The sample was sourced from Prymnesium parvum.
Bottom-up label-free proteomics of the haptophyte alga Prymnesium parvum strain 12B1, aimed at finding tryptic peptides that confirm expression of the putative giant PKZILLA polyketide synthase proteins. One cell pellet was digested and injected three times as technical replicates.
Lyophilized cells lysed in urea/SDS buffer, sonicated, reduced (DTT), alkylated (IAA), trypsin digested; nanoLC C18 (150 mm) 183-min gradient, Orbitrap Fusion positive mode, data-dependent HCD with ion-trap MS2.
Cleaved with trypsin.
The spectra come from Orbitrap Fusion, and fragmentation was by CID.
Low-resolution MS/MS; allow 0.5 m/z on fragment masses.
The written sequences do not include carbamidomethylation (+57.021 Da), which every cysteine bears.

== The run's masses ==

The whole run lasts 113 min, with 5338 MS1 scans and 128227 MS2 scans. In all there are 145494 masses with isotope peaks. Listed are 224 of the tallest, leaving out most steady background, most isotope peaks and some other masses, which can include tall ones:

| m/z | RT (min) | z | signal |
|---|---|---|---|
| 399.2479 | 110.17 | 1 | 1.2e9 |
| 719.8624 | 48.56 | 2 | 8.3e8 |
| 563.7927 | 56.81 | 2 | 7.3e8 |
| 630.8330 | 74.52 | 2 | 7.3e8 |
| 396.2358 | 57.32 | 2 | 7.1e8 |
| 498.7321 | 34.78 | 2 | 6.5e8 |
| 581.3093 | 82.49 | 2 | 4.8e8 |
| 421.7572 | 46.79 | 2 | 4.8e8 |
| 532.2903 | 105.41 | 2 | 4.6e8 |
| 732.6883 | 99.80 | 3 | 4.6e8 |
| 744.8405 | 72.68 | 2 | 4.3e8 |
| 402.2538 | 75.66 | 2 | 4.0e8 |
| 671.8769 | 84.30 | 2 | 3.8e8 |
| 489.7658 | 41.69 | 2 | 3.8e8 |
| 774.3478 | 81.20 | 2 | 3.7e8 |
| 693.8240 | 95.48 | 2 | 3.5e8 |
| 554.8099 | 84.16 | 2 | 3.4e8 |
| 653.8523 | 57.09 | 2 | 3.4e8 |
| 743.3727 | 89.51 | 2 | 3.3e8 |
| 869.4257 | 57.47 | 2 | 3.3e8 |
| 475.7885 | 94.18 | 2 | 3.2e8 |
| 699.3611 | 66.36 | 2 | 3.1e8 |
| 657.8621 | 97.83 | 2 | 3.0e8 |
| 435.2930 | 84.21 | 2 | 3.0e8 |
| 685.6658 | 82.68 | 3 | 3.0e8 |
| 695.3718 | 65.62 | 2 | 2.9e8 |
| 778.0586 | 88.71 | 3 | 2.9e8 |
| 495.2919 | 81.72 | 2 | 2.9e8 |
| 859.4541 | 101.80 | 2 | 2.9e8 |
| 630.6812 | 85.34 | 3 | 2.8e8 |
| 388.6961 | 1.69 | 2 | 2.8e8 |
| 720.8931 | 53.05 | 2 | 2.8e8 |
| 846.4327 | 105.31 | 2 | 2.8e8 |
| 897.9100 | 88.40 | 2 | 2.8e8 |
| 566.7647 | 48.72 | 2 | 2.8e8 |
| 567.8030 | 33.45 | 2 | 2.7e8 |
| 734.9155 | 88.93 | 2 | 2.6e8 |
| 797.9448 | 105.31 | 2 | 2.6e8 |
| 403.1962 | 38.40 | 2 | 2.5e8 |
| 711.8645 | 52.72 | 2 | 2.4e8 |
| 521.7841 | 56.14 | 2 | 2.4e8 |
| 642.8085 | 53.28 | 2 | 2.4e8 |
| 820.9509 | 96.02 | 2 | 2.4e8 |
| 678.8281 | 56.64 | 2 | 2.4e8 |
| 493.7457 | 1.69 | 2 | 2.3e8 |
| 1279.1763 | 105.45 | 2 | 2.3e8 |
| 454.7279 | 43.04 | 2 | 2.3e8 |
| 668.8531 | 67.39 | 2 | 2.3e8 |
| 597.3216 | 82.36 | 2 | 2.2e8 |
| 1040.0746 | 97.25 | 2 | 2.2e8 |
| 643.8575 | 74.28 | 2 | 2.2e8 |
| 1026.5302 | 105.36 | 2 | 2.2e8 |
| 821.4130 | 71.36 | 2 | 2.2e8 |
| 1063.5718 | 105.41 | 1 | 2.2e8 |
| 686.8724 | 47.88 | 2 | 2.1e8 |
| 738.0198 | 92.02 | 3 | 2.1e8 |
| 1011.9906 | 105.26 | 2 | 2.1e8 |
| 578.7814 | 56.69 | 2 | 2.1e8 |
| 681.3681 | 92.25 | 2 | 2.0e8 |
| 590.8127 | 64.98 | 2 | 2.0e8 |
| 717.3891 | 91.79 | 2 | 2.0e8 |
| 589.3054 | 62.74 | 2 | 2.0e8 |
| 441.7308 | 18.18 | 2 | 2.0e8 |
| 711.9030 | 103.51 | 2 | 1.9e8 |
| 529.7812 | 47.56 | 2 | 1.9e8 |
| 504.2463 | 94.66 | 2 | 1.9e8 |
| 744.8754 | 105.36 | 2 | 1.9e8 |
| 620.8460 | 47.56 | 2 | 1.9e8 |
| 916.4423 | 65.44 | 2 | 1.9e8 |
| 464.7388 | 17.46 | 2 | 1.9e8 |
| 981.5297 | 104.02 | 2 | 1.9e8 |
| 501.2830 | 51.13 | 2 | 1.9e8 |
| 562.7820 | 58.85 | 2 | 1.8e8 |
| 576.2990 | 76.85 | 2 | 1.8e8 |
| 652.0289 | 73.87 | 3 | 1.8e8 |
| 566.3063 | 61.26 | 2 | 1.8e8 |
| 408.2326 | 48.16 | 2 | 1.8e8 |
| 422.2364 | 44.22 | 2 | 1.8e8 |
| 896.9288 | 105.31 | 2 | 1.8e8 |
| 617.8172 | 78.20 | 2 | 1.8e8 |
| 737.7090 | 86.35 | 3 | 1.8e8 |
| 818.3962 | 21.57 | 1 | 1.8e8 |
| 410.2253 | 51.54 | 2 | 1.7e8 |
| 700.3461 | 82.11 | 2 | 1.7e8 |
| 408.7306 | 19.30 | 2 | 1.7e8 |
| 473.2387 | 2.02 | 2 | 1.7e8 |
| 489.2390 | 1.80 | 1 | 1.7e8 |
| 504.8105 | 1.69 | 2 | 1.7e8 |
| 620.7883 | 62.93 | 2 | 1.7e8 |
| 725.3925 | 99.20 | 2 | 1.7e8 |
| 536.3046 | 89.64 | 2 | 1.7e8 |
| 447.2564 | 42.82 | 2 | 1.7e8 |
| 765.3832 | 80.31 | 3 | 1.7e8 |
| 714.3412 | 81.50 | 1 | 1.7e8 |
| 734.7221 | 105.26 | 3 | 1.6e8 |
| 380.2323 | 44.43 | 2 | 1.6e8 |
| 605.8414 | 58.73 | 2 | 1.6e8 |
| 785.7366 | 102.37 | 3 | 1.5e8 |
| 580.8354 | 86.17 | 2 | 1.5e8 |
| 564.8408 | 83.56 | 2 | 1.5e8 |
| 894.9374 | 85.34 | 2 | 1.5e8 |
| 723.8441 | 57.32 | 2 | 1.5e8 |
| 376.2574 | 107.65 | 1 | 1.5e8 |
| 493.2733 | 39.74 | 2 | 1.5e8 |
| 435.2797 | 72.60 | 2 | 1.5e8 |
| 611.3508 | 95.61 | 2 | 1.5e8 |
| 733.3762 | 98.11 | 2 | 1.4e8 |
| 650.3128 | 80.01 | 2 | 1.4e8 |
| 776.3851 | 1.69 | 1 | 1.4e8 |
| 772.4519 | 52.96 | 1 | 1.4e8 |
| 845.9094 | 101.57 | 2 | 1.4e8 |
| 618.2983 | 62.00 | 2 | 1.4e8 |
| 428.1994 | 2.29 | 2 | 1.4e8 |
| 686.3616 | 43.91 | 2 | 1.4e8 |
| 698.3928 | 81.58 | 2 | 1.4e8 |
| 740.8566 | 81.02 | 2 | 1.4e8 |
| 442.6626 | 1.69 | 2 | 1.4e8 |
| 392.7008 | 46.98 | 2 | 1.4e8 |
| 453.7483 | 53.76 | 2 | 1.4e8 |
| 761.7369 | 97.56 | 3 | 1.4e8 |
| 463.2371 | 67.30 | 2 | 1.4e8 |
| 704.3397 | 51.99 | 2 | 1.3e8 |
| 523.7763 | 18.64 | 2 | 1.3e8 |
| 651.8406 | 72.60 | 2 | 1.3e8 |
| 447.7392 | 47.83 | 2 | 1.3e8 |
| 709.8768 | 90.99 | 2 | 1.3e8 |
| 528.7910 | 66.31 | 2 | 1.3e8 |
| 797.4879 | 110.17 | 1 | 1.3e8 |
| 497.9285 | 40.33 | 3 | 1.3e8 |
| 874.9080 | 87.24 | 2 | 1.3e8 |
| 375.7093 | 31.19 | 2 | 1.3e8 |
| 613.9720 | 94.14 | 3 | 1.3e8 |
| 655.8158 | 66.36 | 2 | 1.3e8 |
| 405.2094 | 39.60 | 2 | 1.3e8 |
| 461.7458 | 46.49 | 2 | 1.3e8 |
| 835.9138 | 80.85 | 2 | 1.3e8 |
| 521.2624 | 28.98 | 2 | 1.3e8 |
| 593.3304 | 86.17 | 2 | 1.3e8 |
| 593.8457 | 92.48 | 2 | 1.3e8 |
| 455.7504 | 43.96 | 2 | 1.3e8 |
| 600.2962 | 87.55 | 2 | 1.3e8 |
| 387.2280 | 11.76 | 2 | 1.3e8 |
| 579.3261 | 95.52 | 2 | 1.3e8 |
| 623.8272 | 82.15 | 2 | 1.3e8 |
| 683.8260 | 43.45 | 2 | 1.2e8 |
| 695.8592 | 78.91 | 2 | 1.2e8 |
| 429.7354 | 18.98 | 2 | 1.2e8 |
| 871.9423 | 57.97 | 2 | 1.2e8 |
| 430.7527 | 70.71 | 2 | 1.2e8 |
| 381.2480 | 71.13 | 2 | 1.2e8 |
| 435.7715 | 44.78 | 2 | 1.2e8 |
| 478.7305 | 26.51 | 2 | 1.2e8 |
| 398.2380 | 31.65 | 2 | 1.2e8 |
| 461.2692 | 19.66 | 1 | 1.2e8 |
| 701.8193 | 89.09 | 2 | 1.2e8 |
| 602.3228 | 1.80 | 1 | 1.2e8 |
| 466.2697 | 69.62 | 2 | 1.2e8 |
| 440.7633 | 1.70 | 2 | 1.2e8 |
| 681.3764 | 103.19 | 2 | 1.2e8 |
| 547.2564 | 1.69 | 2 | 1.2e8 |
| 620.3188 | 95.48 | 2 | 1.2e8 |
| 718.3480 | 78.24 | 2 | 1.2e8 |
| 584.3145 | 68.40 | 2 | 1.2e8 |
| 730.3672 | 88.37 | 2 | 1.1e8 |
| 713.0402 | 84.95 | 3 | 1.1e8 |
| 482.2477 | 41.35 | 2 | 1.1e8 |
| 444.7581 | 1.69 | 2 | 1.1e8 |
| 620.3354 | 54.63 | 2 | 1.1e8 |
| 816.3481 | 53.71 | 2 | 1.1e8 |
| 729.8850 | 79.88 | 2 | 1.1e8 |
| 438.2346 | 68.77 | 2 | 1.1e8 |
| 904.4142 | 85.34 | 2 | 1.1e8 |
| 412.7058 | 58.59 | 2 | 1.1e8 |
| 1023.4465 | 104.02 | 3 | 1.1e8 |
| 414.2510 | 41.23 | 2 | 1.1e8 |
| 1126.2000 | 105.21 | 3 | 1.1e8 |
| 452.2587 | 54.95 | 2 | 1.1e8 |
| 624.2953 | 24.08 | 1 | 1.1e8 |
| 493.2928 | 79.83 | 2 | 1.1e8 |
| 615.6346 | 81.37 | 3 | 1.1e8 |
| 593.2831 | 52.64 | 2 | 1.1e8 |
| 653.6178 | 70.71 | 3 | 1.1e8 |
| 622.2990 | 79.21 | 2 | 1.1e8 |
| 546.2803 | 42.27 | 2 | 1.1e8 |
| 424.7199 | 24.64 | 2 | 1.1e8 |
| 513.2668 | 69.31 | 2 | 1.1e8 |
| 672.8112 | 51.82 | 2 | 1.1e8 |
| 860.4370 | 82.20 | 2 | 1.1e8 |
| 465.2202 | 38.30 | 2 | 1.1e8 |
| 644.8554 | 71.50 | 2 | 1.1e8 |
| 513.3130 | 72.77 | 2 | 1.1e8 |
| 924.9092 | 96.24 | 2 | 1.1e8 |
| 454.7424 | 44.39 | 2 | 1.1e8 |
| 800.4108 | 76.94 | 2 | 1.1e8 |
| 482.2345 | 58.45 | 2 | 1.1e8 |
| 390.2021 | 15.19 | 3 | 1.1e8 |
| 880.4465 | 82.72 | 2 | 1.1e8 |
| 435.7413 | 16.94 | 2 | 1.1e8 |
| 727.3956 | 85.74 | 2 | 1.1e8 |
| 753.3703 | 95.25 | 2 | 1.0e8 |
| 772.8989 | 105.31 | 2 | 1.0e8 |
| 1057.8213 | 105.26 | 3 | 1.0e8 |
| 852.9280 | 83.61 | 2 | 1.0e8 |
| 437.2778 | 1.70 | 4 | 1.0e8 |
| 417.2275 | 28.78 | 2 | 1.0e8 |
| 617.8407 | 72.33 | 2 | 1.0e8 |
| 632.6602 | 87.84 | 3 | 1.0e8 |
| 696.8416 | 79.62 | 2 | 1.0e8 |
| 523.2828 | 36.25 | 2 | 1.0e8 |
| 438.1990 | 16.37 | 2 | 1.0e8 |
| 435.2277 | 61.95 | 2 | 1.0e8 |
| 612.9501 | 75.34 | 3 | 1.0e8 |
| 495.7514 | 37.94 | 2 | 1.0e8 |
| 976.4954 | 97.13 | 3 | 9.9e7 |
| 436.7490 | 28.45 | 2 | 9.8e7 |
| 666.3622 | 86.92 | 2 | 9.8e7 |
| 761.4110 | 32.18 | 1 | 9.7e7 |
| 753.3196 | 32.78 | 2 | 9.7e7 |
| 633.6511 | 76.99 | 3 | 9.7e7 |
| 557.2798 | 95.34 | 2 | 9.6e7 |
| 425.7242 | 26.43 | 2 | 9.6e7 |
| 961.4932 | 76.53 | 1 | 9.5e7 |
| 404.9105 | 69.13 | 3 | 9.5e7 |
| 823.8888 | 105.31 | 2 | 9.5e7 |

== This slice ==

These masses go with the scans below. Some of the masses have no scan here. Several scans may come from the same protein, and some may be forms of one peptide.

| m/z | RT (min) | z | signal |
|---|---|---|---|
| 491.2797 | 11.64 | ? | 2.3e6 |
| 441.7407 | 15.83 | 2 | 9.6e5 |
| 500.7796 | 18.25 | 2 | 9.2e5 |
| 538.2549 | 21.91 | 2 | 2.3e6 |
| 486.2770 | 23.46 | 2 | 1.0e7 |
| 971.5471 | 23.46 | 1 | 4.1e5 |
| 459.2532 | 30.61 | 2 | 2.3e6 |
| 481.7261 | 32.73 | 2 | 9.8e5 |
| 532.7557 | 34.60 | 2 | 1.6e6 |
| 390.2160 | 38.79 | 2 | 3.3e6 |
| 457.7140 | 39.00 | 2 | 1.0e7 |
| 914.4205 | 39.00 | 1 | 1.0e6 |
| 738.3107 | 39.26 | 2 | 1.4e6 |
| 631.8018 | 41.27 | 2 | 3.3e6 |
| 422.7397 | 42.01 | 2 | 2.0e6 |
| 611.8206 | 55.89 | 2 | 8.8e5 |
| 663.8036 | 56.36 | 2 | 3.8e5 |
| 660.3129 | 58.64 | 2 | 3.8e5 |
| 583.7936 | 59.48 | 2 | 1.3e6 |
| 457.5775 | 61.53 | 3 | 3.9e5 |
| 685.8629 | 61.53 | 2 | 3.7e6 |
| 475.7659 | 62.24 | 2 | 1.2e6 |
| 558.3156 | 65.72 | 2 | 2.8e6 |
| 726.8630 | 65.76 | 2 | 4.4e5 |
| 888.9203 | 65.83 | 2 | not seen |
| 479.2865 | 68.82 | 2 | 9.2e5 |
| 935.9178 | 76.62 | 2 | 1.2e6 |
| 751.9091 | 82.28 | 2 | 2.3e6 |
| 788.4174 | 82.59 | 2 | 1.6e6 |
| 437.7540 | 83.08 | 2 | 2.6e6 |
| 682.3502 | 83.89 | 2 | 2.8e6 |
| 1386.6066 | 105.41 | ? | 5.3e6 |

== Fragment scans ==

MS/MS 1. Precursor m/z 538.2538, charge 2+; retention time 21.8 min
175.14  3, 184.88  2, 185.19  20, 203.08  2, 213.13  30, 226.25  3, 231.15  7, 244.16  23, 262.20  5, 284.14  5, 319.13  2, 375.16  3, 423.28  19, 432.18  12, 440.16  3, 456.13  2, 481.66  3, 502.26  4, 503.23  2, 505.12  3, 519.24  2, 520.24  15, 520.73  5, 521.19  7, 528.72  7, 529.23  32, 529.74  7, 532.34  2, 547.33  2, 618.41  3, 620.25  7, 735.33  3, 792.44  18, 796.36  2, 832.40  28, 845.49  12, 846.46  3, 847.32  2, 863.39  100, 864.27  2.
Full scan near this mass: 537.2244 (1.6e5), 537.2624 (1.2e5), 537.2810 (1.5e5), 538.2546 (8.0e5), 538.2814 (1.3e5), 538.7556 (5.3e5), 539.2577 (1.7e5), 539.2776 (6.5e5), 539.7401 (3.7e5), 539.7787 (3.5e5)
Ions assigned:
ion	m/z
y2	244.16
y4	519.24
y5	620.25
y6	735.33
y7	792.44
y8	863.39
y8^2+	432.18
y9^2+	481.66
b2	213.13
b3	284.14
b5	456.13
b8	832.40
y2-18	226.25
y4-17	502.26
y8-18^2+	423.28
a2	185.19
precursor-18^2+	529.23
y8 isotope	864.27
Peptide call: LVAGDTCDPK
P(correct): 99%
Other candidates: none in contention
From: VPS10 domain-containing protein (AB1Y20_009167, A0AB34K329)

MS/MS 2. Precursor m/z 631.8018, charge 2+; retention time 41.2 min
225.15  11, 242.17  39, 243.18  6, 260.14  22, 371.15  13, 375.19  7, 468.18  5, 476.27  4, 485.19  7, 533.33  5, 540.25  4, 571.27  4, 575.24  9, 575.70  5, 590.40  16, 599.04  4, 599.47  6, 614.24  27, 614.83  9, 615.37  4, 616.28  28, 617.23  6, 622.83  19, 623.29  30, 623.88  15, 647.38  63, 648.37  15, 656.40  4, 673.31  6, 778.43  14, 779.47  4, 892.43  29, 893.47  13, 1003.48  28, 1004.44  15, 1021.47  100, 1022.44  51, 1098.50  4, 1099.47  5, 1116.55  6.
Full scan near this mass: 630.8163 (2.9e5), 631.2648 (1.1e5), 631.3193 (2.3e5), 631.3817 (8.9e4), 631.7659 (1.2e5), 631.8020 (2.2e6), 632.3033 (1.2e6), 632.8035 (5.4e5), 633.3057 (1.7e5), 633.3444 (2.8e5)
Ions assigned:
ion	m/z
y2	260.14
y3	375.19
y4	476.27
y5	533.33
y6	590.40
y7	647.38
y8	778.43
y9	892.43
y10	1021.47
y11^2+	575.24
b2	242.17
b3	371.15
b4	485.19
b5	616.28
b6	673.31
b11	1116.55
b2-17	225.15
b4-17	468.18
b6-17	656.40
b11-18	1098.50
b11-17	1099.47
b10 or y10-18	1003.48
precursor-18^2+	623.29
b5 isotope	617.23
y7 isotope	648.37
y8 isotope	779.47
y9 isotope	893.47
y10 isotope	1022.44
Peptide call: LQENMGGGTDLK
P(correct): 99%
Other candidates: none in contention
From: L-type lectin-like domain-containing protein (AB1Y20_006791, A0AB34J1P1)

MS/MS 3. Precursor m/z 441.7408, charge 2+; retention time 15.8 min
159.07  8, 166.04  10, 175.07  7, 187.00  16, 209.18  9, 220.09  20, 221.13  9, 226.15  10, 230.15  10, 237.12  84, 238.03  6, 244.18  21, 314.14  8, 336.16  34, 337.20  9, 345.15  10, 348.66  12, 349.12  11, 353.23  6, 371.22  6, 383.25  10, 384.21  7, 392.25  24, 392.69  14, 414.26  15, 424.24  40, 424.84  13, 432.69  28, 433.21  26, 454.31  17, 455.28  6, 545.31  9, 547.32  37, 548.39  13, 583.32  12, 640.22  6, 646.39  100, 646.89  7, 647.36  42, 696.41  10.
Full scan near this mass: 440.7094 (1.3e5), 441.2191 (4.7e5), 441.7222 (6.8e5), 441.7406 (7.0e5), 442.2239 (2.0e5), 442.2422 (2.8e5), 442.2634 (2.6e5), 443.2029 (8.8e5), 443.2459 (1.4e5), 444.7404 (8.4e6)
Ions assigned:
ion	m/z
y1	175.07
y3	345.15
y5	547.32
y6	646.39
y7^2+	392.25
b2	237.12
b3	336.16
a2	209.18
precursor-18^2+	432.69
y5 isotope	548.39
Peptide call: VHVSDAVR
P(correct): 99%
Other candidates: none in contention
From: DUF2470 domain-containing protein (AB1Y20_018802, A0AB34JSR0)

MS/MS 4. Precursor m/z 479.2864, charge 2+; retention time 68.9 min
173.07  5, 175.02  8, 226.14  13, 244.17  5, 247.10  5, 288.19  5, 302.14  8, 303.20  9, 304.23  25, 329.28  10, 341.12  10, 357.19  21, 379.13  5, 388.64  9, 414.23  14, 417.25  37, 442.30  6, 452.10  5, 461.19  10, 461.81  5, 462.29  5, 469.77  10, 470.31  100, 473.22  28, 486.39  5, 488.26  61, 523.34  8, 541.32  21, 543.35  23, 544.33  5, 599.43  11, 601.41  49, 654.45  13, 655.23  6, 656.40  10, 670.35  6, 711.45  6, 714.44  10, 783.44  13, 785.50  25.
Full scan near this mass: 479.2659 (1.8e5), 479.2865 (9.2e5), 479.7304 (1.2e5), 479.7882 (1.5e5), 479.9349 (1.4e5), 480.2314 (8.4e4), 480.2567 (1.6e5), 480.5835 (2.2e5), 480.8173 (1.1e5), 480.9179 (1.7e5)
Ions assigned:
ion	m/z
y1	175.02
y2	304.23
y3	417.25
y4	488.26
y5	601.41
y6	714.44
y7	785.50
b2	173.07
b3	244.17
b4	357.19
b6	541.32
b7	654.45
b8	783.44
b3-18	226.14
b6-18	523.34
a5	442.30
Peptide call: ATALLALER
P(correct): 99%
Other candidates: none in contention
From: GST N-terminal domain-containing protein (AB1Y20_010775, A0AB34ISD6)

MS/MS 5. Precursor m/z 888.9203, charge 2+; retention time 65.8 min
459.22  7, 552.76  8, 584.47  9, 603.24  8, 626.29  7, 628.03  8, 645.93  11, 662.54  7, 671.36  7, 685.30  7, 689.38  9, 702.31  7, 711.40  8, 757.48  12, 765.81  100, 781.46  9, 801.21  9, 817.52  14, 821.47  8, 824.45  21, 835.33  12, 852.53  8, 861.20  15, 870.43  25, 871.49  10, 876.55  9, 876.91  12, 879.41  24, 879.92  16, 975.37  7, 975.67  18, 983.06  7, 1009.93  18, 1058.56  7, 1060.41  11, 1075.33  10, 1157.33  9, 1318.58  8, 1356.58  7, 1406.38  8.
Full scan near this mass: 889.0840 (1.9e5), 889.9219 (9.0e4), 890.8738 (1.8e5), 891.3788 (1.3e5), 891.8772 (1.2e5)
Ions assigned:
ion	m/z
y7	817.52
y9	975.67
y12	1318.58
y14^2+	765.81
b4	459.22
y8-18	870.43
y6 or b6	689.38
precursor-18^2+	879.92
Peptide call: FVPDTELSAQENAAER
P(correct): 90%
Other candidates: none in contention
From: ubiquitinyl hydrolase 1 (AB1Y20_015829, A0AB34K224)

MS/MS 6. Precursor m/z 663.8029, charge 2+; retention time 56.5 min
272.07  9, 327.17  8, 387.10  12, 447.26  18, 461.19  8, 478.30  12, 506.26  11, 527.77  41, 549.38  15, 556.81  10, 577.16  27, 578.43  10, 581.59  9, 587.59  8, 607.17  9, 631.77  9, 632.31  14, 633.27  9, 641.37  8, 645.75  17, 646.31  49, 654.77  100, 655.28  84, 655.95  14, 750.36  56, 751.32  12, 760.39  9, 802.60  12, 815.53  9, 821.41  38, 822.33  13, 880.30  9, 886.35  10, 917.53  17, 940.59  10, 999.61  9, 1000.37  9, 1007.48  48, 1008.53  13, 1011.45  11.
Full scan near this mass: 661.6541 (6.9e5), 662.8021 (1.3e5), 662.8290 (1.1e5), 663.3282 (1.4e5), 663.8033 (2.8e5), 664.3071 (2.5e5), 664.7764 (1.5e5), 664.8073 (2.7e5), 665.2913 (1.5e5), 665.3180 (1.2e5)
Ions assigned:
ion	m/z
y4	447.26
y7	750.36
y8	821.41
y9	1007.48
b4	506.26
b5	577.16
b8	880.30
a4	478.30
a5	549.38
b6-18 or y6-17	646.31
precursor-18^2+	654.77
y7 isotope	751.32
y8 isotope	822.33
y9 isotope	1008.53
Peptide call: YGVWASTDTGNR
P(correct): 90%
Other candidates: none in contention
From: YTH domain-containing protein (AB1Y20_004927, A0AB34IYG5)

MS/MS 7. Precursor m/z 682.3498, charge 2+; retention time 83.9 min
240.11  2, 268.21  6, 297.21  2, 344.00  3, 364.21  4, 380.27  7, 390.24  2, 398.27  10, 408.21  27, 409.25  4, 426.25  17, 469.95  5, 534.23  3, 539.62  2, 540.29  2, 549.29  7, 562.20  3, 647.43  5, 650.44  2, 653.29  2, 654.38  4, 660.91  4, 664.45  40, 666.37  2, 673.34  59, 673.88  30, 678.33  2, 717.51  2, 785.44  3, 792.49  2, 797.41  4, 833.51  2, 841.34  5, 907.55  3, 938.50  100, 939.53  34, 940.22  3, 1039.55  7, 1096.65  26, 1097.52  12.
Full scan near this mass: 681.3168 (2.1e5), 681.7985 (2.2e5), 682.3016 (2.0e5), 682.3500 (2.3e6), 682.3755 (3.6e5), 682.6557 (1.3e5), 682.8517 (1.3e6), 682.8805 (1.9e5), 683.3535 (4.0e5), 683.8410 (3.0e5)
Ions assigned:
ion	m/z
y5	549.29
y6	678.33
y8	938.50
y8^2+	469.95
y9	1039.55
y10	1096.65
b3	268.21
b5	426.25
b5-18	408.21
b8-18	797.41
a3	240.11
a4	297.21
a5	398.27
precursor-18^2+	673.34
y8 isotope	939.53
y10 isotope	1097.52
Peptide call: GPIGTPYEGGIFR
P(correct): 99%
Other candidates: none in contention
From: E2 ubiquitin-conjugating enzyme (AB1Y20_022471, A0AB34JGE5)

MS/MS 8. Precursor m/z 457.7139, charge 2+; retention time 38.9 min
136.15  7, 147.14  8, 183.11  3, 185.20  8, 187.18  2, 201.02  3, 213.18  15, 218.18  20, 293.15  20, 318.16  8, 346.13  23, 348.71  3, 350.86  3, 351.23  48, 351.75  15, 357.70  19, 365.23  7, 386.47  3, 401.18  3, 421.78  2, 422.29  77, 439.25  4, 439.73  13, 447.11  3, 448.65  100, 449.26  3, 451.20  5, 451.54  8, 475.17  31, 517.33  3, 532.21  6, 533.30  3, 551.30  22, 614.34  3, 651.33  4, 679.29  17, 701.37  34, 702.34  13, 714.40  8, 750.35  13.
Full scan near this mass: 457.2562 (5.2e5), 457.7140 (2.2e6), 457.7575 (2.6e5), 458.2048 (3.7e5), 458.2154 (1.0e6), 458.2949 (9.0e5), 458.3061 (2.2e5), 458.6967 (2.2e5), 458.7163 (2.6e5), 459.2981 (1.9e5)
Ions assigned:
ion	m/z
y1	147.14
y2	218.18
y3	365.23
y4	422.29
y5	551.30
y6	714.40
y6^2+	357.70
b2	201.02
b2-18	183.11
b3-18	346.13
b4-18	475.17
b5-18	532.21
b6-18	679.29
b7-18	750.35
precursor-18^2+	448.65
imm(Y)	136.15
Peptide call: EAYEGFAK
P(correct): 99%
Other candidates: none in contention
From: Formate/nitrite transporter (AB1Y20_003536, A0AB34J533)

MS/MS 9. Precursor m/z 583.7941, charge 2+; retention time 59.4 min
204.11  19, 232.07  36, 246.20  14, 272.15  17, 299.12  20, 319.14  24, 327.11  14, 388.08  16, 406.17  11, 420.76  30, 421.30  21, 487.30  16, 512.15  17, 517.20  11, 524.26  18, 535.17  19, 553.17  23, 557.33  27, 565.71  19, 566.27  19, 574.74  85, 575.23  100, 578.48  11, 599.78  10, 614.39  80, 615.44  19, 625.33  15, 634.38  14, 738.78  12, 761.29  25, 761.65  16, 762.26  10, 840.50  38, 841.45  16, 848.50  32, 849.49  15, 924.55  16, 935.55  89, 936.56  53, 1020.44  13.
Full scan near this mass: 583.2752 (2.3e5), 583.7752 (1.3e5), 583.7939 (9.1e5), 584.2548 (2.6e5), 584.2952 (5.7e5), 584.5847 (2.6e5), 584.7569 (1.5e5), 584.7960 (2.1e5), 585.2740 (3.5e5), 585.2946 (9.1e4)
Ions assigned:
ion	m/z
y2	246.20
y5	557.33
y6	614.39
y8	848.50
y9	935.55
b2	232.07
b3	319.14
b4	406.17
b5	553.17
b10	1020.44
b4-18	388.08
b5-18	535.17
a2	204.11
precursor-18^2+	575.23
y6 isotope	615.44
y8 isotope	849.49
y9 isotope	936.56
Peptide call: CASSFGPTLVK
P(correct): 99%
Other candidates: none in contention
From: Formate/nitrite transporter (AB1Y20_003536, A0AB34J533)

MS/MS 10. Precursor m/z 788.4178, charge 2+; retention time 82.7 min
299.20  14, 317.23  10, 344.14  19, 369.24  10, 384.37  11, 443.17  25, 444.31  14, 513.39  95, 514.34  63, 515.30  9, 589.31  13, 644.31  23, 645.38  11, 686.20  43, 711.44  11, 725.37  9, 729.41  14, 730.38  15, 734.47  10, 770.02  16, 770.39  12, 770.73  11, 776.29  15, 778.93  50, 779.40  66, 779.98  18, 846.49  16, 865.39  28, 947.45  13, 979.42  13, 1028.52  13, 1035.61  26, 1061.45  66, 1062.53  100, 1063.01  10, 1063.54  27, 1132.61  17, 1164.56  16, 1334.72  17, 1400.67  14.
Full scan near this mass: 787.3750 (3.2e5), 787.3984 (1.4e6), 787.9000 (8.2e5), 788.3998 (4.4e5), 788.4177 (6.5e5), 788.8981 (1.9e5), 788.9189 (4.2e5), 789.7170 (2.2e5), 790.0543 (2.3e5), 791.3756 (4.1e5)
Ions assigned:
ion	m/z
y5	589.31
y7	865.39
y9	1035.61
y10	1164.56
y12	1334.72
b3	299.20
b7	711.44
a4	384.37
a5	513.39
a8	846.49
precursor-18^2+	779.40
Peptide call: LQGIEGIYIANEQK
P(correct): 90%
Other candidates: none in contention
From: VPS10 domain-containing protein (AB1Y20_009167, A0AB34K329)

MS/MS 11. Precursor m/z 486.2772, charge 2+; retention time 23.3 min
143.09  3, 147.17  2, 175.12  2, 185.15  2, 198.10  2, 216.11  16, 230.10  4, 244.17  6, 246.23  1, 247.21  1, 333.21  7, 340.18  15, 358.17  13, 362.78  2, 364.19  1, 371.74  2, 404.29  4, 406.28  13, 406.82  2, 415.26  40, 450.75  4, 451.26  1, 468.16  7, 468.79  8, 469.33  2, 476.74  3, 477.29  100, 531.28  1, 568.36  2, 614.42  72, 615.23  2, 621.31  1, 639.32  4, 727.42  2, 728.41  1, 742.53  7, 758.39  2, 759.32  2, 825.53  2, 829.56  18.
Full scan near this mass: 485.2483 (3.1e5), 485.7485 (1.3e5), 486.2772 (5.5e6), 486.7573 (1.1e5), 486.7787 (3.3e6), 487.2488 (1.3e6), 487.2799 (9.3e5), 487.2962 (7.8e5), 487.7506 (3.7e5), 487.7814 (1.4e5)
Ions assigned:
ion	m/z
y1	147.17
y2	246.23
y3	333.21
y4	404.29
y6	614.42
y7	742.53
y8	829.56
y8^2+	415.26
y9^2+	450.75
b2	143.09
b3	230.10
b4	358.17
b6	568.36
b7	639.32
b9	825.53
y8-18^2+	406.28
b4-18	340.18
precursor-18^2+	477.29
y6 isotope	615.23
Peptide call: AASQPIASVK
P(correct): 99%
Other candidates: none in contention
From: Formate/nitrite transporter (AB1Y20_003536, A0AB34J533)

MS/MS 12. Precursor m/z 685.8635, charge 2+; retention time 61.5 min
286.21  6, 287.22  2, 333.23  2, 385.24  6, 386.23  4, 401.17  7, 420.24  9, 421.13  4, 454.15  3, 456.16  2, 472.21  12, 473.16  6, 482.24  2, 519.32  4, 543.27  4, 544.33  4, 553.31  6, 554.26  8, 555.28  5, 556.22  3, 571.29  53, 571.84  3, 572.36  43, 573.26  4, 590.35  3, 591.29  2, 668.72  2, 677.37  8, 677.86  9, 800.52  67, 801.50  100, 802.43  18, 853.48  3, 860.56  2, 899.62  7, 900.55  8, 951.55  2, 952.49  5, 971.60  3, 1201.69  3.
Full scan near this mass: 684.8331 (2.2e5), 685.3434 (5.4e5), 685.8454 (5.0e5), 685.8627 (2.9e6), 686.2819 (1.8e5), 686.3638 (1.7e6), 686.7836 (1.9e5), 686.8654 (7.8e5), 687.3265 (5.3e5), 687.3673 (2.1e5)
Ions assigned:
ion	m/z
y3	333.23
y4	420.24
y5	519.32
y6	590.35
y8	800.52
y9	899.62
b3	286.21
b4	401.17
b5	472.21
b6	571.29
b10	951.55
y10-18	952.49
b5-18	454.15
b6-18	553.31
b6-17	554.26
a6	543.27
Peptide call: VADDAVPIAVSSAR
P(correct): 99%
Other candidates: none in contention
From: Formate/nitrite transporter (AB1Y20_003536, A0AB34J533)

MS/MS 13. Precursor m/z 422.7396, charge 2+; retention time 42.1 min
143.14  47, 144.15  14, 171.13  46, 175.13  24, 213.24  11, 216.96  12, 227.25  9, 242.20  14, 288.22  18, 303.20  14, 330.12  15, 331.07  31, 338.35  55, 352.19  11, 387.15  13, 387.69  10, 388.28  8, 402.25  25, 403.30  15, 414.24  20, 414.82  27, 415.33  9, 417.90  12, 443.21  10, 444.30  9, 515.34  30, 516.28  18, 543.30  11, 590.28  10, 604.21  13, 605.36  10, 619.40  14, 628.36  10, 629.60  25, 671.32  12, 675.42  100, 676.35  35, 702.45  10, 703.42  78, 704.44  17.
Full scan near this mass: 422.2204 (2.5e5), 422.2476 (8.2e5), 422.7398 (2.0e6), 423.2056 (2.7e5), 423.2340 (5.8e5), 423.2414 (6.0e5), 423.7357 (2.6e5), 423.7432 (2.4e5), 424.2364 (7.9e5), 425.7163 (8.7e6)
Ions assigned: none
Peptide call: none found

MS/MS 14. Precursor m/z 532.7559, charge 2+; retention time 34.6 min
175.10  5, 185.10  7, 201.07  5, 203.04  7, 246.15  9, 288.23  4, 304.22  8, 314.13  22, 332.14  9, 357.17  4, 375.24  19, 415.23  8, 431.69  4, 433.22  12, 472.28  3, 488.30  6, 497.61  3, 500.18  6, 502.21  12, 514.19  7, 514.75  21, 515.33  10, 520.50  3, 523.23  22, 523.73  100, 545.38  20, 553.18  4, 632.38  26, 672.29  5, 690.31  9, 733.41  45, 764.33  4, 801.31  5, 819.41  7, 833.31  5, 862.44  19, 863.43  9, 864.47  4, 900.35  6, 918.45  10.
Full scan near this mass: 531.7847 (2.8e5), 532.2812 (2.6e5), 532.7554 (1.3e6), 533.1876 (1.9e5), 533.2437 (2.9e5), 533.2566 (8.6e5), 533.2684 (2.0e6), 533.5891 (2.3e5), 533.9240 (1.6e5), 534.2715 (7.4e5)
Ions assigned:
ion	m/z
y2	246.15
y3	375.24
y4	488.30
y5	545.38
y6	632.38
y7	733.41
y8	862.44
y8^2+	431.69
b2	203.04
b3	332.14
b4	433.22
b7	690.31
b8	819.41
b9	918.45
y3-18	357.17
b2-18	185.10
b3-18	314.13
b4-18	415.23
b5-18	502.21
b7-18	672.29
b8-18	801.31
b9-18	900.35
a2	175.10
a3	304.22
precursor-18^2+	523.73
y8 isotope	863.43
Peptide call: DSETSGLEVK
P(correct): 99%
Other candidates: none in contention
From: E2 ubiquitin-conjugating enzyme (AB1Y20_022471, A0AB34JGE5)

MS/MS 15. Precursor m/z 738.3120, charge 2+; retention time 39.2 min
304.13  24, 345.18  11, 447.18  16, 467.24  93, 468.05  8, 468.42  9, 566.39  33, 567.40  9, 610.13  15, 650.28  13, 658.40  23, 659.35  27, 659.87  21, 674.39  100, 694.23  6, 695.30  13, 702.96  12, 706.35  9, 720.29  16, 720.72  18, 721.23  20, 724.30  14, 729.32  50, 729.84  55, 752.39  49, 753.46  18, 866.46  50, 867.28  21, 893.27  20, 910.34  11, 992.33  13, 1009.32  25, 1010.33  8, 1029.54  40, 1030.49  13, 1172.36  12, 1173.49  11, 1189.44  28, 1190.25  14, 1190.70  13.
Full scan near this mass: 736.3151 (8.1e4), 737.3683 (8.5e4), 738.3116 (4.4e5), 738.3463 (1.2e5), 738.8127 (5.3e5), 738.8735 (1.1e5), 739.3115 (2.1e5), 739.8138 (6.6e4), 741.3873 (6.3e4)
Ions assigned:
ion	m/z
y2	304.13
y3	467.24
y4	566.39
y5	695.30
y6	752.39
y7	866.46
y8	1029.54
y9	1189.44
y10^2+	659.35
y11^2+	702.96
b4	447.18
b5	610.13
b6	724.30
b8	910.34
b9	1009.32
b6-18	706.35
b8-17	893.27
b9-17	992.33
precursor-18^2+	729.32
y3 isotope	468.05
y4 isotope	567.40
y6 isotope	753.46
y7 isotope	867.28
b9 isotope	1010.33
y8 isotope	1030.49
y9 isotope	1190.25
Peptide call: ASQCYNGEVYER
P(correct): 99%
Other candidates: none in contention
From: VPS10 domain-containing protein (AB1Y20_009167, A0AB34K329)

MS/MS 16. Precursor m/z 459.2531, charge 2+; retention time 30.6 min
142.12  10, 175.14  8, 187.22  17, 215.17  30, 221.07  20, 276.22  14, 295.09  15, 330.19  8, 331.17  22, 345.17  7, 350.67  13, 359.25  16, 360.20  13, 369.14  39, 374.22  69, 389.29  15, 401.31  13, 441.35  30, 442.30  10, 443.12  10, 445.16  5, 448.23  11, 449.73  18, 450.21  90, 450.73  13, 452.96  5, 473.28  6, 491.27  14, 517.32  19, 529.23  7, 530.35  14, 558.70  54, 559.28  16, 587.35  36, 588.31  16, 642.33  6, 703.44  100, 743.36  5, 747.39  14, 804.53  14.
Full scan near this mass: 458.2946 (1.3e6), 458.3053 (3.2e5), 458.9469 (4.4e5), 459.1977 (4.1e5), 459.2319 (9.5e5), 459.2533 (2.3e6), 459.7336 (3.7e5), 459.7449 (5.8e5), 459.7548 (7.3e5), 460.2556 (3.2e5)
Ions assigned:
ion	m/z
y1	175.14
y2	276.22
y3	389.29
y4	517.32
y6	703.44
y7	804.53
b2	215.17
b3	330.19
b4	401.31
b5	529.23
b6	642.33
b7	743.36
a2	187.22
precursor-18^2+	450.21
Peptide call: LTDAQLTR
P(correct): 99%
Other candidates: none in contention
From: DUF2470 domain-containing protein (AB1Y20_018802, A0AB34JSR0)

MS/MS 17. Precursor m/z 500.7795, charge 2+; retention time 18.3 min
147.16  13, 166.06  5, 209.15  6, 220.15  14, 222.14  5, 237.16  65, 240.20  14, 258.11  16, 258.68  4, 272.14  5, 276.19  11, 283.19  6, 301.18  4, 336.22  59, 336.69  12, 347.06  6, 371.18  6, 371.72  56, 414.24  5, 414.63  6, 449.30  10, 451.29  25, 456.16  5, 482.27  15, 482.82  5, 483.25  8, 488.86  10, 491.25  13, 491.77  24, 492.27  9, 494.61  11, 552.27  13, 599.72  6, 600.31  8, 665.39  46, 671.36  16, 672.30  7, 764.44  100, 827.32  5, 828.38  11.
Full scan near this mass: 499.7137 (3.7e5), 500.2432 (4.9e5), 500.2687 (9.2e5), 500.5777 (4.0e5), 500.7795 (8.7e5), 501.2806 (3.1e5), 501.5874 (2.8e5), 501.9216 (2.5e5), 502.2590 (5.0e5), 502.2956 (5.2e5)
Ions assigned:
ion	m/z
y1	147.16
y4	552.27
y5	665.39
y6	764.44
y7^2+	451.29
b2	237.16
b3	336.22
b4	449.30
y3-18	371.18
b2-17	220.15
a2	209.15
precursor-18^2+	491.77
Peptide call: VHVIYQNK
P(correct): 99%
Other candidates: none in contention
From: L-type lectin-like domain-containing protein (AB1Y20_006791, A0AB34J1P1)

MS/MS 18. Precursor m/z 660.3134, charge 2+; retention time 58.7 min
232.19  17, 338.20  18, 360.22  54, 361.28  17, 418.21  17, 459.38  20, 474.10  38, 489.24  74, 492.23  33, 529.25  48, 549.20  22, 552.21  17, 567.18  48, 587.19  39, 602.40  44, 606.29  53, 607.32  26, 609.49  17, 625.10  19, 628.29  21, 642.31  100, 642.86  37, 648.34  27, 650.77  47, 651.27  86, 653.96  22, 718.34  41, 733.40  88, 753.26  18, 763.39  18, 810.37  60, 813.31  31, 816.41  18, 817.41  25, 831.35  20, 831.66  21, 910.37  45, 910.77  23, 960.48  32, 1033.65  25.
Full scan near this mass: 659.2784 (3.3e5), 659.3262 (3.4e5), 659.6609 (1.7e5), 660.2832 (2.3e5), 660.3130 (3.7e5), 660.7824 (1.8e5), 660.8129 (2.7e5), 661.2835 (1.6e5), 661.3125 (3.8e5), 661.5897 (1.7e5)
Ions assigned:
ion	m/z
y2	232.19
y3	360.22
y4	489.24
y5	602.40
y6	733.40
y9^2+	552.21
b4	474.10
b5	587.19
b6	718.34
b7	831.35
b8	960.48
precursor-18^2+	651.27
y3 isotope	361.28
Peptide call: DTQEIMLEQGR
P(correct): 99%
Other candidates: none in contention
From: YTH domain-containing protein (AB1Y20_004927, A0AB34IYG5)

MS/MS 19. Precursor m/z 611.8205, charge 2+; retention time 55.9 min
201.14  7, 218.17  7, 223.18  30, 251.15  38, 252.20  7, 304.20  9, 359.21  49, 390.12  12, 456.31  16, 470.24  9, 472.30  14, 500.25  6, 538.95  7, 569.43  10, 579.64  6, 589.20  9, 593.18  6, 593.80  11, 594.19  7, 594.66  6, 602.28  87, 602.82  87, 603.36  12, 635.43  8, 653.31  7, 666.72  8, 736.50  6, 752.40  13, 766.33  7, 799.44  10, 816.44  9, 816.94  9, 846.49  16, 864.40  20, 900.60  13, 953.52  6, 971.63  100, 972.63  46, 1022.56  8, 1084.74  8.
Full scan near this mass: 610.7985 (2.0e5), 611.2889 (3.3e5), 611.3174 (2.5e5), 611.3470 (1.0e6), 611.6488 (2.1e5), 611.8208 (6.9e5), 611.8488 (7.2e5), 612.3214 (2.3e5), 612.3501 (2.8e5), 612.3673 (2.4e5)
Ions assigned:
ion	m/z
y4	472.30
y5	635.43
y6	736.50
y9	1022.56
b2	201.14
b5-17	470.24
y3 or b4	359.21
b8-18 or y7-18	846.49
y7 or b8	864.40
precursor-18^2+	602.82
Peptide call: SLGTQTYIPSR
P(correct): 90%
Other candidates: none in contention
From: ubiquitinyl hydrolase 1 (AB1Y20_015829, A0AB34K224)

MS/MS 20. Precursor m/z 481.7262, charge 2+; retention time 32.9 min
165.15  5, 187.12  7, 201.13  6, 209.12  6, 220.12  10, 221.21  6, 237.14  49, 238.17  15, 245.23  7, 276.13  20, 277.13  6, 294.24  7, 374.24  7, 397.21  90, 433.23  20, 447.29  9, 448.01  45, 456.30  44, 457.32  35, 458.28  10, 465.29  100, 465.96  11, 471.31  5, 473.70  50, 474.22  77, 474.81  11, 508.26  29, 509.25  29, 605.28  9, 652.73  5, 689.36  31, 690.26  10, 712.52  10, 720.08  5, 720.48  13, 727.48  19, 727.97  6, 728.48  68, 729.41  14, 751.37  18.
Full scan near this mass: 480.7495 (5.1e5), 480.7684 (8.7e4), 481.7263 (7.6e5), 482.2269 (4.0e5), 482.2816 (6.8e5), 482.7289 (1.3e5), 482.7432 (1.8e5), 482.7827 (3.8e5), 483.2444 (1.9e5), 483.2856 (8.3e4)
Ions assigned: none
Peptide call: unassigned

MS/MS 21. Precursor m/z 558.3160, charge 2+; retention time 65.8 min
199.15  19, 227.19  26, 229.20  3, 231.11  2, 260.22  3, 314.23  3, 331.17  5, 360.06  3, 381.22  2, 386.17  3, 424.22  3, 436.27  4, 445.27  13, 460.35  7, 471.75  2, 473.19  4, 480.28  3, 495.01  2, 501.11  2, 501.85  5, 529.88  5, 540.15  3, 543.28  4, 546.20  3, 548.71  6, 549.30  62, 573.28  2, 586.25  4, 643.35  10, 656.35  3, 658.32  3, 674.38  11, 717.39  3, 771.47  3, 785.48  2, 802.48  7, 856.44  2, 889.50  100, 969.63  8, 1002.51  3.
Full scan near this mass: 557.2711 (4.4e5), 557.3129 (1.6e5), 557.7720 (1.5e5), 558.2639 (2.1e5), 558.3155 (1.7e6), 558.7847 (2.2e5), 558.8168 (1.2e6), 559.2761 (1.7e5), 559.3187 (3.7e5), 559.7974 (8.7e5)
Ions assigned:
ion	m/z
y2	260.22
y3	331.17
y4	460.35
y6	674.38
y7	802.48
y8	889.50
y8^2+	445.27
y9	1002.51
y9^2+	501.85
b2	227.19
b8	856.44
b9	969.63
b4-18	424.22
a2	199.15
precursor-18^2+	549.30
Peptide call: LLSQDVEALK
P(correct): 99%
Other candidates: none in contention
From: L-type lectin-like domain-containing protein (AB1Y20_006791, A0AB34J1P1)

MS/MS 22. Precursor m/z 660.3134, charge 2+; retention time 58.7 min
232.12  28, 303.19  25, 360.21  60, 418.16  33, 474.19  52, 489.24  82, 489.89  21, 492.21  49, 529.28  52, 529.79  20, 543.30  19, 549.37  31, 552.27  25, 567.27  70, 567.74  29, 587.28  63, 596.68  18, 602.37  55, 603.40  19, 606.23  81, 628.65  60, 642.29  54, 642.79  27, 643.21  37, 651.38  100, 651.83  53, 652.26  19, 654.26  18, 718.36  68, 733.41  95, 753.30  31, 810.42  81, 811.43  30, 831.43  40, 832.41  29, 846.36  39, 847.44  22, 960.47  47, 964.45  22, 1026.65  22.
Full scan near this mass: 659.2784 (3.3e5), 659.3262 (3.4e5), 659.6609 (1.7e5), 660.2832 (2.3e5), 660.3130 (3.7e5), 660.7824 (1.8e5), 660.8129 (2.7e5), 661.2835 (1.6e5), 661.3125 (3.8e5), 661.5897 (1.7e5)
The same precursor as scan 18 and at about the same time. Shared peaks include scan 18's b7, b8, y2, y3, y4, y5, y6 and y9^2+.
Ions assigned:
ion	m/z
y2	232.12
y3	360.21
y4	489.24
y5	602.37
y6	733.41
y7	846.36
y9^2+	552.27
b4	474.19
b5	587.28
b6	718.36
b7	831.43
b8	960.47
y9-18^2+	543.30
precursor-18^2+	651.38
y5 isotope	603.40
y7 isotope	847.44
Peptide call: DTQEIMLEQGR
P(correct): 99%
Other candidates: none in contention
From: YTH domain-containing protein (AB1Y20_004927, A0AB34IYG5)

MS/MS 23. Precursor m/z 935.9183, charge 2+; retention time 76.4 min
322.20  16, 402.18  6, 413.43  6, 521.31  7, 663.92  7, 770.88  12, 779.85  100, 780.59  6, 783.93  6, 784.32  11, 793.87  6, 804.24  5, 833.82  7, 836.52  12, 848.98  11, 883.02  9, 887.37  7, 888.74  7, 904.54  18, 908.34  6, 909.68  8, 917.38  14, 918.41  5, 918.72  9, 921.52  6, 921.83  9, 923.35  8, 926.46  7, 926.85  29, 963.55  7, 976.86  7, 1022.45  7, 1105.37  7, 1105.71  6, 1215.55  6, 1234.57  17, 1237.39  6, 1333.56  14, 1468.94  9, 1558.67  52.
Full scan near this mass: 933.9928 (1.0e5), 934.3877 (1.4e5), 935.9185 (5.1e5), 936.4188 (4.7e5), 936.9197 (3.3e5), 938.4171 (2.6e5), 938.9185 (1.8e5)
Ions assigned:
ion	m/z
y2	322.20
y7	904.54
y9	1105.37
y10	1234.57
y11	1333.56
y14	1558.67
y14^2+	779.85
y15^2+	836.52
y7-17	887.37
y14-18^2+	770.88
b6-17	521.31
precursor-18^2+	926.85
Peptide call: QALPGAVENSGCSYDFR
P(correct): 90%
Other candidates: none in contention
From: L-type lectin-like domain-containing protein (AB1Y20_006791, A0AB34J1P1)

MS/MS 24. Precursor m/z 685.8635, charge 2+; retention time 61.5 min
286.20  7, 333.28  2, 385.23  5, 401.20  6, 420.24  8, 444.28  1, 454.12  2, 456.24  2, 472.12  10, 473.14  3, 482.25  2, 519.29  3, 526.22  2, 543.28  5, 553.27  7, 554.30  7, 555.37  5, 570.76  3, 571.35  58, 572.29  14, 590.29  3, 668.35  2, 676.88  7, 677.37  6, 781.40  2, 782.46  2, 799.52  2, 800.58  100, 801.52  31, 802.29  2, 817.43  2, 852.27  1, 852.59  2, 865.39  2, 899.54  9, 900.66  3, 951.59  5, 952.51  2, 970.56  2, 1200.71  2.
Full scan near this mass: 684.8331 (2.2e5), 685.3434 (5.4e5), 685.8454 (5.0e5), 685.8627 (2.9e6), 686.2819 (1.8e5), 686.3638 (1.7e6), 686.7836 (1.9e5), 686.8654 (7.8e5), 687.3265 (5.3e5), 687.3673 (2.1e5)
Same precursor as scan 12 and at about the same time. The peaks in common include scan 12's b6, b10, y3, y4, y5, y6, y8 and y9.
Ions assigned:
ion	m/z
y3	333.28
y4	420.24
y5	519.29
y6	590.29
y8	800.58
y9	899.54
b3	286.20
b4	401.20
b5	472.12
b6	571.35
b7	668.35
b8	781.40
b10	951.59
b5-18	454.12
b6-18	553.27
b6-17	554.30
precursor-18^2+	676.88
b5 isotope	473.14
y8 isotope	801.52
y9 isotope	900.66
Peptide call: VADDAVPIAVSSAR
P(correct): 99%
Other candidates: none in contention
From: Formate/nitrite transporter (AB1Y20_003536, A0AB34J533)

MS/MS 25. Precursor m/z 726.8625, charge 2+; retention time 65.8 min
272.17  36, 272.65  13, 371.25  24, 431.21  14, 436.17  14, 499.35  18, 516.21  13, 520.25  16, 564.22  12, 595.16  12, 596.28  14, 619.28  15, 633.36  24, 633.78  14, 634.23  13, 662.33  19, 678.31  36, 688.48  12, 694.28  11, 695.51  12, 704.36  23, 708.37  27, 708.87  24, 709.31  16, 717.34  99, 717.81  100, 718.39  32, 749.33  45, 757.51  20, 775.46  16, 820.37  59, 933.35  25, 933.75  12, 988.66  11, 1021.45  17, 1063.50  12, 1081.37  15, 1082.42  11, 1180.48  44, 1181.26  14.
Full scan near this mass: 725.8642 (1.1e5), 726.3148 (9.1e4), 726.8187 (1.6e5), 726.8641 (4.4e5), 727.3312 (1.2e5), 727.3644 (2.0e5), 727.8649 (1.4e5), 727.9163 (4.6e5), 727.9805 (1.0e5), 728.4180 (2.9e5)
Ions assigned:
ion	m/z
y3	436.17
y4	564.22
y5	678.31
y6	749.33
y7	820.37
y8	933.35
y11^2+	633.78
b5	520.25
b6	633.36
b7	704.36
b8	775.46
b8-18	757.51
precursor-18^2+	717.81
Peptide call: VSYGLLAANQCTR
P(correct): 99%
Other candidates: none in contention
From: ubiquitinyl hydrolase 1 (AB1Y20_015829, A0AB34K224)

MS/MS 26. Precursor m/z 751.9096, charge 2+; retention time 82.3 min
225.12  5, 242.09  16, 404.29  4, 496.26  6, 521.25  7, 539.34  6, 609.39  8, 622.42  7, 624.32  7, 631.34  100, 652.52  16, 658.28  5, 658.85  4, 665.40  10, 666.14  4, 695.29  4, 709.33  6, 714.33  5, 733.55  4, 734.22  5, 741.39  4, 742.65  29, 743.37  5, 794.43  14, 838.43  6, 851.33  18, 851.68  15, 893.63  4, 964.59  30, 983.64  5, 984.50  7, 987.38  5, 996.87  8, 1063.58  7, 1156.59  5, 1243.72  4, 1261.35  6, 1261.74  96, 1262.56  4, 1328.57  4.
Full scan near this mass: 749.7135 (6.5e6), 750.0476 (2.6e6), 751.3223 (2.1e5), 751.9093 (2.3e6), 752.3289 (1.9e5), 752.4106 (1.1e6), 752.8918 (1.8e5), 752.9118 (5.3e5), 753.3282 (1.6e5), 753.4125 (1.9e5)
Ions assigned:
ion	m/z
y4	404.29
y7	665.40
y8	794.43
y9	851.33
y10	964.59
y11	1063.58
y13	1261.74
y13^2+	631.34
b2	242.09
b5	539.34
b6	652.52
b7	709.33
b8	838.43
b12	1156.59
y13-18	1243.72
y13-18^2+	622.42
b2-17	225.12
b5-18	521.25
a6	624.32
precursor-18^2+	742.65
y13 isotope	1262.56
Peptide call: LQPTVLGEGGFGTVK
P(correct): 99%
Other candidates: none in contention
From: Protein kinase domain-containing protein (AB1Y20_002579, A0AB34J9Q1)

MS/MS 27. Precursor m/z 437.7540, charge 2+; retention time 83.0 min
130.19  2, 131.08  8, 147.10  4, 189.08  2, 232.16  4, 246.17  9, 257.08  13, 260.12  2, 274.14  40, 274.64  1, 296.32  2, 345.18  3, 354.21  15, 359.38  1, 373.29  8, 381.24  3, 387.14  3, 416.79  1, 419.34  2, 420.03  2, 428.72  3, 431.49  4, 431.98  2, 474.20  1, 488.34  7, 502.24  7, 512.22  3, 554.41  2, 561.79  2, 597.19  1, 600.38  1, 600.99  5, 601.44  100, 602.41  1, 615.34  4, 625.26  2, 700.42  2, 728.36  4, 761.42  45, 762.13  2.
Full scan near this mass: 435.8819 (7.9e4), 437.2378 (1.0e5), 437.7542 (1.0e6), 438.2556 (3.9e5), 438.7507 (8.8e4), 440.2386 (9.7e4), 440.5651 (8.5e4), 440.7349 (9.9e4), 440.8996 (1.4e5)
Ions assigned:
ion	m/z
y1	147.10
y2	260.12
y3	373.29
y4	488.34
y5	601.44
y6	761.42
y6^2+	381.24
b2	274.14
b3	387.14
b4	502.24
b5	615.34
b6	728.36
b2-17	257.08
a2	246.17
precursor-18^2+	428.72
y5 isotope	602.41
Peptide call: ICLDILK
P(correct): 95%
Other candidates: none in contention
From: E2 ubiquitin-conjugating enzyme (AB1Y20_022471, A0AB34JGE5)

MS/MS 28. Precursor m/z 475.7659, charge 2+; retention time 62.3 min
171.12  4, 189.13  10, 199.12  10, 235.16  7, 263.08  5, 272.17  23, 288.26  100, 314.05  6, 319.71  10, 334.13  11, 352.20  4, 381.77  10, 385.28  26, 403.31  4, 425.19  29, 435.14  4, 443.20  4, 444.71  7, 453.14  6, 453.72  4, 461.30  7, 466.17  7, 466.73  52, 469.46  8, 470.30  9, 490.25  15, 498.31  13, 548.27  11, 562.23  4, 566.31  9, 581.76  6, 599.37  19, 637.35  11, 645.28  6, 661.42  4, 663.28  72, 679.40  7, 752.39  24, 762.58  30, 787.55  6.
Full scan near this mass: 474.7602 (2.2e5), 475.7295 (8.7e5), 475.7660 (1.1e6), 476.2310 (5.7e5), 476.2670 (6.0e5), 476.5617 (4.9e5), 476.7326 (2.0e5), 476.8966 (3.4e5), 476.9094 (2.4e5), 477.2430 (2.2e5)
Ions assigned:
ion	m/z
y2	272.17
y3	385.28
y4	498.31
y5	599.37
y6	762.58
y6^2+	381.77
b2	189.13
b3	352.20
b4	453.14
b5	566.31
b6	679.40
b2-18	171.12
b3-18	334.13
b4-18	435.14
b5-18	548.27
b6-18	661.42
a4 or y7^2+	425.19
precursor-18^2+	466.73
Peptide call: TSYTLLPR
P(correct): 99%
Other candidates: none in contention
From: VPS10 domain-containing protein (AB1Y20_009167, A0AB34K329)

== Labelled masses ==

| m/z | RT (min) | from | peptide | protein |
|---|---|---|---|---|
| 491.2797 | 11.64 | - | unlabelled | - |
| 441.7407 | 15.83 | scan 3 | VHVSDAVR | DUF2470 domain-containing protein (A0AB34JSR0) |
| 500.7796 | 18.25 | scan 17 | VHVIYQNK | L-type lectin-like domain-containing protein (A0AB34J1P1) |
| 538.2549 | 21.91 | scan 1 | LVAGDTCDPK | VPS10 domain-containing protein (A0AB34K329) |
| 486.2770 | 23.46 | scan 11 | AASQPIASVK | Formate/nitrite transporter (A0AB34J533) |
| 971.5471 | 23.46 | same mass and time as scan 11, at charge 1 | AASQPIASVK | Formate/nitrite transporter (A0AB34J533) |
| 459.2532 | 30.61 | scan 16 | LTDAQLTR | DUF2470 domain-containing protein (A0AB34JSR0) |
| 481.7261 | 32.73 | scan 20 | unlabelled | - |
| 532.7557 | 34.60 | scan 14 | DSETSGLEVK | E2 ubiquitin-conjugating enzyme (A0AB34JGE5) |
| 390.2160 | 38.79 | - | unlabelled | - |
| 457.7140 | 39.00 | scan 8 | EAYEGFAK | Formate/nitrite transporter (A0AB34J533) |
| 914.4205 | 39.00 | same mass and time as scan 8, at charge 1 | EAYEGFAK | Formate/nitrite transporter (A0AB34J533) |
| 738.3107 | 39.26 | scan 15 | ASQCYNGEVYER | VPS10 domain-containing protein (A0AB34K329) |
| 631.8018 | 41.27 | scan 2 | LQENMGGGTDLK | L-type lectin-like domain-containing protein (A0AB34J1P1) |
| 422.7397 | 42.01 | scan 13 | unlabelled | - |
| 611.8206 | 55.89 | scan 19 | SLGTQTYIPSR | ubiquitinyl hydrolase 1 (A0AB34K224) |
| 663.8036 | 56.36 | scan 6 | YGVWASTDTGNR | YTH domain-containing protein (A0AB34IYG5) |
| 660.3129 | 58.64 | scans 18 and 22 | DTQEIMLEQGR | YTH domain-containing protein (A0AB34IYG5) |
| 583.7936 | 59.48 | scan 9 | CASSFGPTLVK | Formate/nitrite transporter (A0AB34J533) |
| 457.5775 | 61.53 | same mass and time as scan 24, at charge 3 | VADDAVPIAVSSAR | Formate/nitrite transporter (A0AB34J533) |
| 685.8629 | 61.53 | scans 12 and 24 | VADDAVPIAVSSAR | Formate/nitrite transporter (A0AB34J533) |
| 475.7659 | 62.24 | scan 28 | TSYTLLPR | VPS10 domain-containing protein (A0AB34K329) |
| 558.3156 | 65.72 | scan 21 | LLSQDVEALK | L-type lectin-like domain-containing protein (A0AB34J1P1) |
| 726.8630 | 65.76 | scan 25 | VSYGLLAANQCTR | ubiquitinyl hydrolase 1 (A0AB34K224) |
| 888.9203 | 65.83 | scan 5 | FVPDTELSAQENAAER | ubiquitinyl hydrolase 1 (A0AB34K224) |
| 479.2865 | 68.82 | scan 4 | ATALLALER | GST N-terminal domain-containing protein (A0AB34ISD6) |
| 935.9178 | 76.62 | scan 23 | QALPGAVENSGCSYDFR | L-type lectin-like domain-containing protein (A0AB34J1P1) |
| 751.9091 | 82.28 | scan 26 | LQPTVLGEGGFGTVK | Protein kinase domain-containing protein (A0AB34J9Q1) |
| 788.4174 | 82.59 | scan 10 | LQGIEGIYIANEQK | VPS10 domain-containing protein (A0AB34K329) |
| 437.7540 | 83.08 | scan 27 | ICLDILK | E2 ubiquitin-conjugating enzyme (A0AB34JGE5) |
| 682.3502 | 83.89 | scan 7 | GPIGTPYEGGIFR | E2 ubiquitin-conjugating enzyme (A0AB34JGE5) |
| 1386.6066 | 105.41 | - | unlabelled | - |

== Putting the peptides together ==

- Scans 1, 10, 15 and 28: 4 peptides of VPS10 domain-containing protein (AB1Y20_009167, A0AB34K329). These scans cover residues 231-238, 344-357, 593-604 and 659-668 of its 827 residues.
- Scans 2, 17, 21 and 23: 4 peptides of L-type lectin-like domain-containing protein (AB1Y20_006791, A0AB34J1P1). These scans cover residues 192-208, 224-231, 341-350 and 388-399 of its 452 residues.
- Scans 3 and 16: 2 peptides of DUF2470 domain-containing protein (AB1Y20_018802, A0AB34JSR0). These scans cover residues 64-71 and 192-199 of its 311 residues.
- Scans 5, 19 and 25: 3 peptides of ubiquitinyl hydrolase 1 (AB1Y20_015829, A0AB34K224). These scans cover residues 1511-1526, 1792-1802 and 3106-3118 of its 4519 residues.
- Scans 6, 18 and 22: 2 peptides of YTH domain-containing protein (AB1Y20_004927, A0AB34IYG5). These scans cover residues 272-283 and 371-381 of its 481 residues.
- Scans 7, 14 and 27: 3 peptides of E2 ubiquitin-conjugating enzyme (AB1Y20_022471, A0AB34JGE5). These scans cover residues 17-26, 42-54 and 88-94 of its 192 residues.
- Scans 8, 9, 11, 12 and 24: 4 peptides of Formate/nitrite transporter (AB1Y20_003536, A0AB34J533). These scans cover residues 48-57, 61-68, 205-215 and 314-327 of its 375 residues.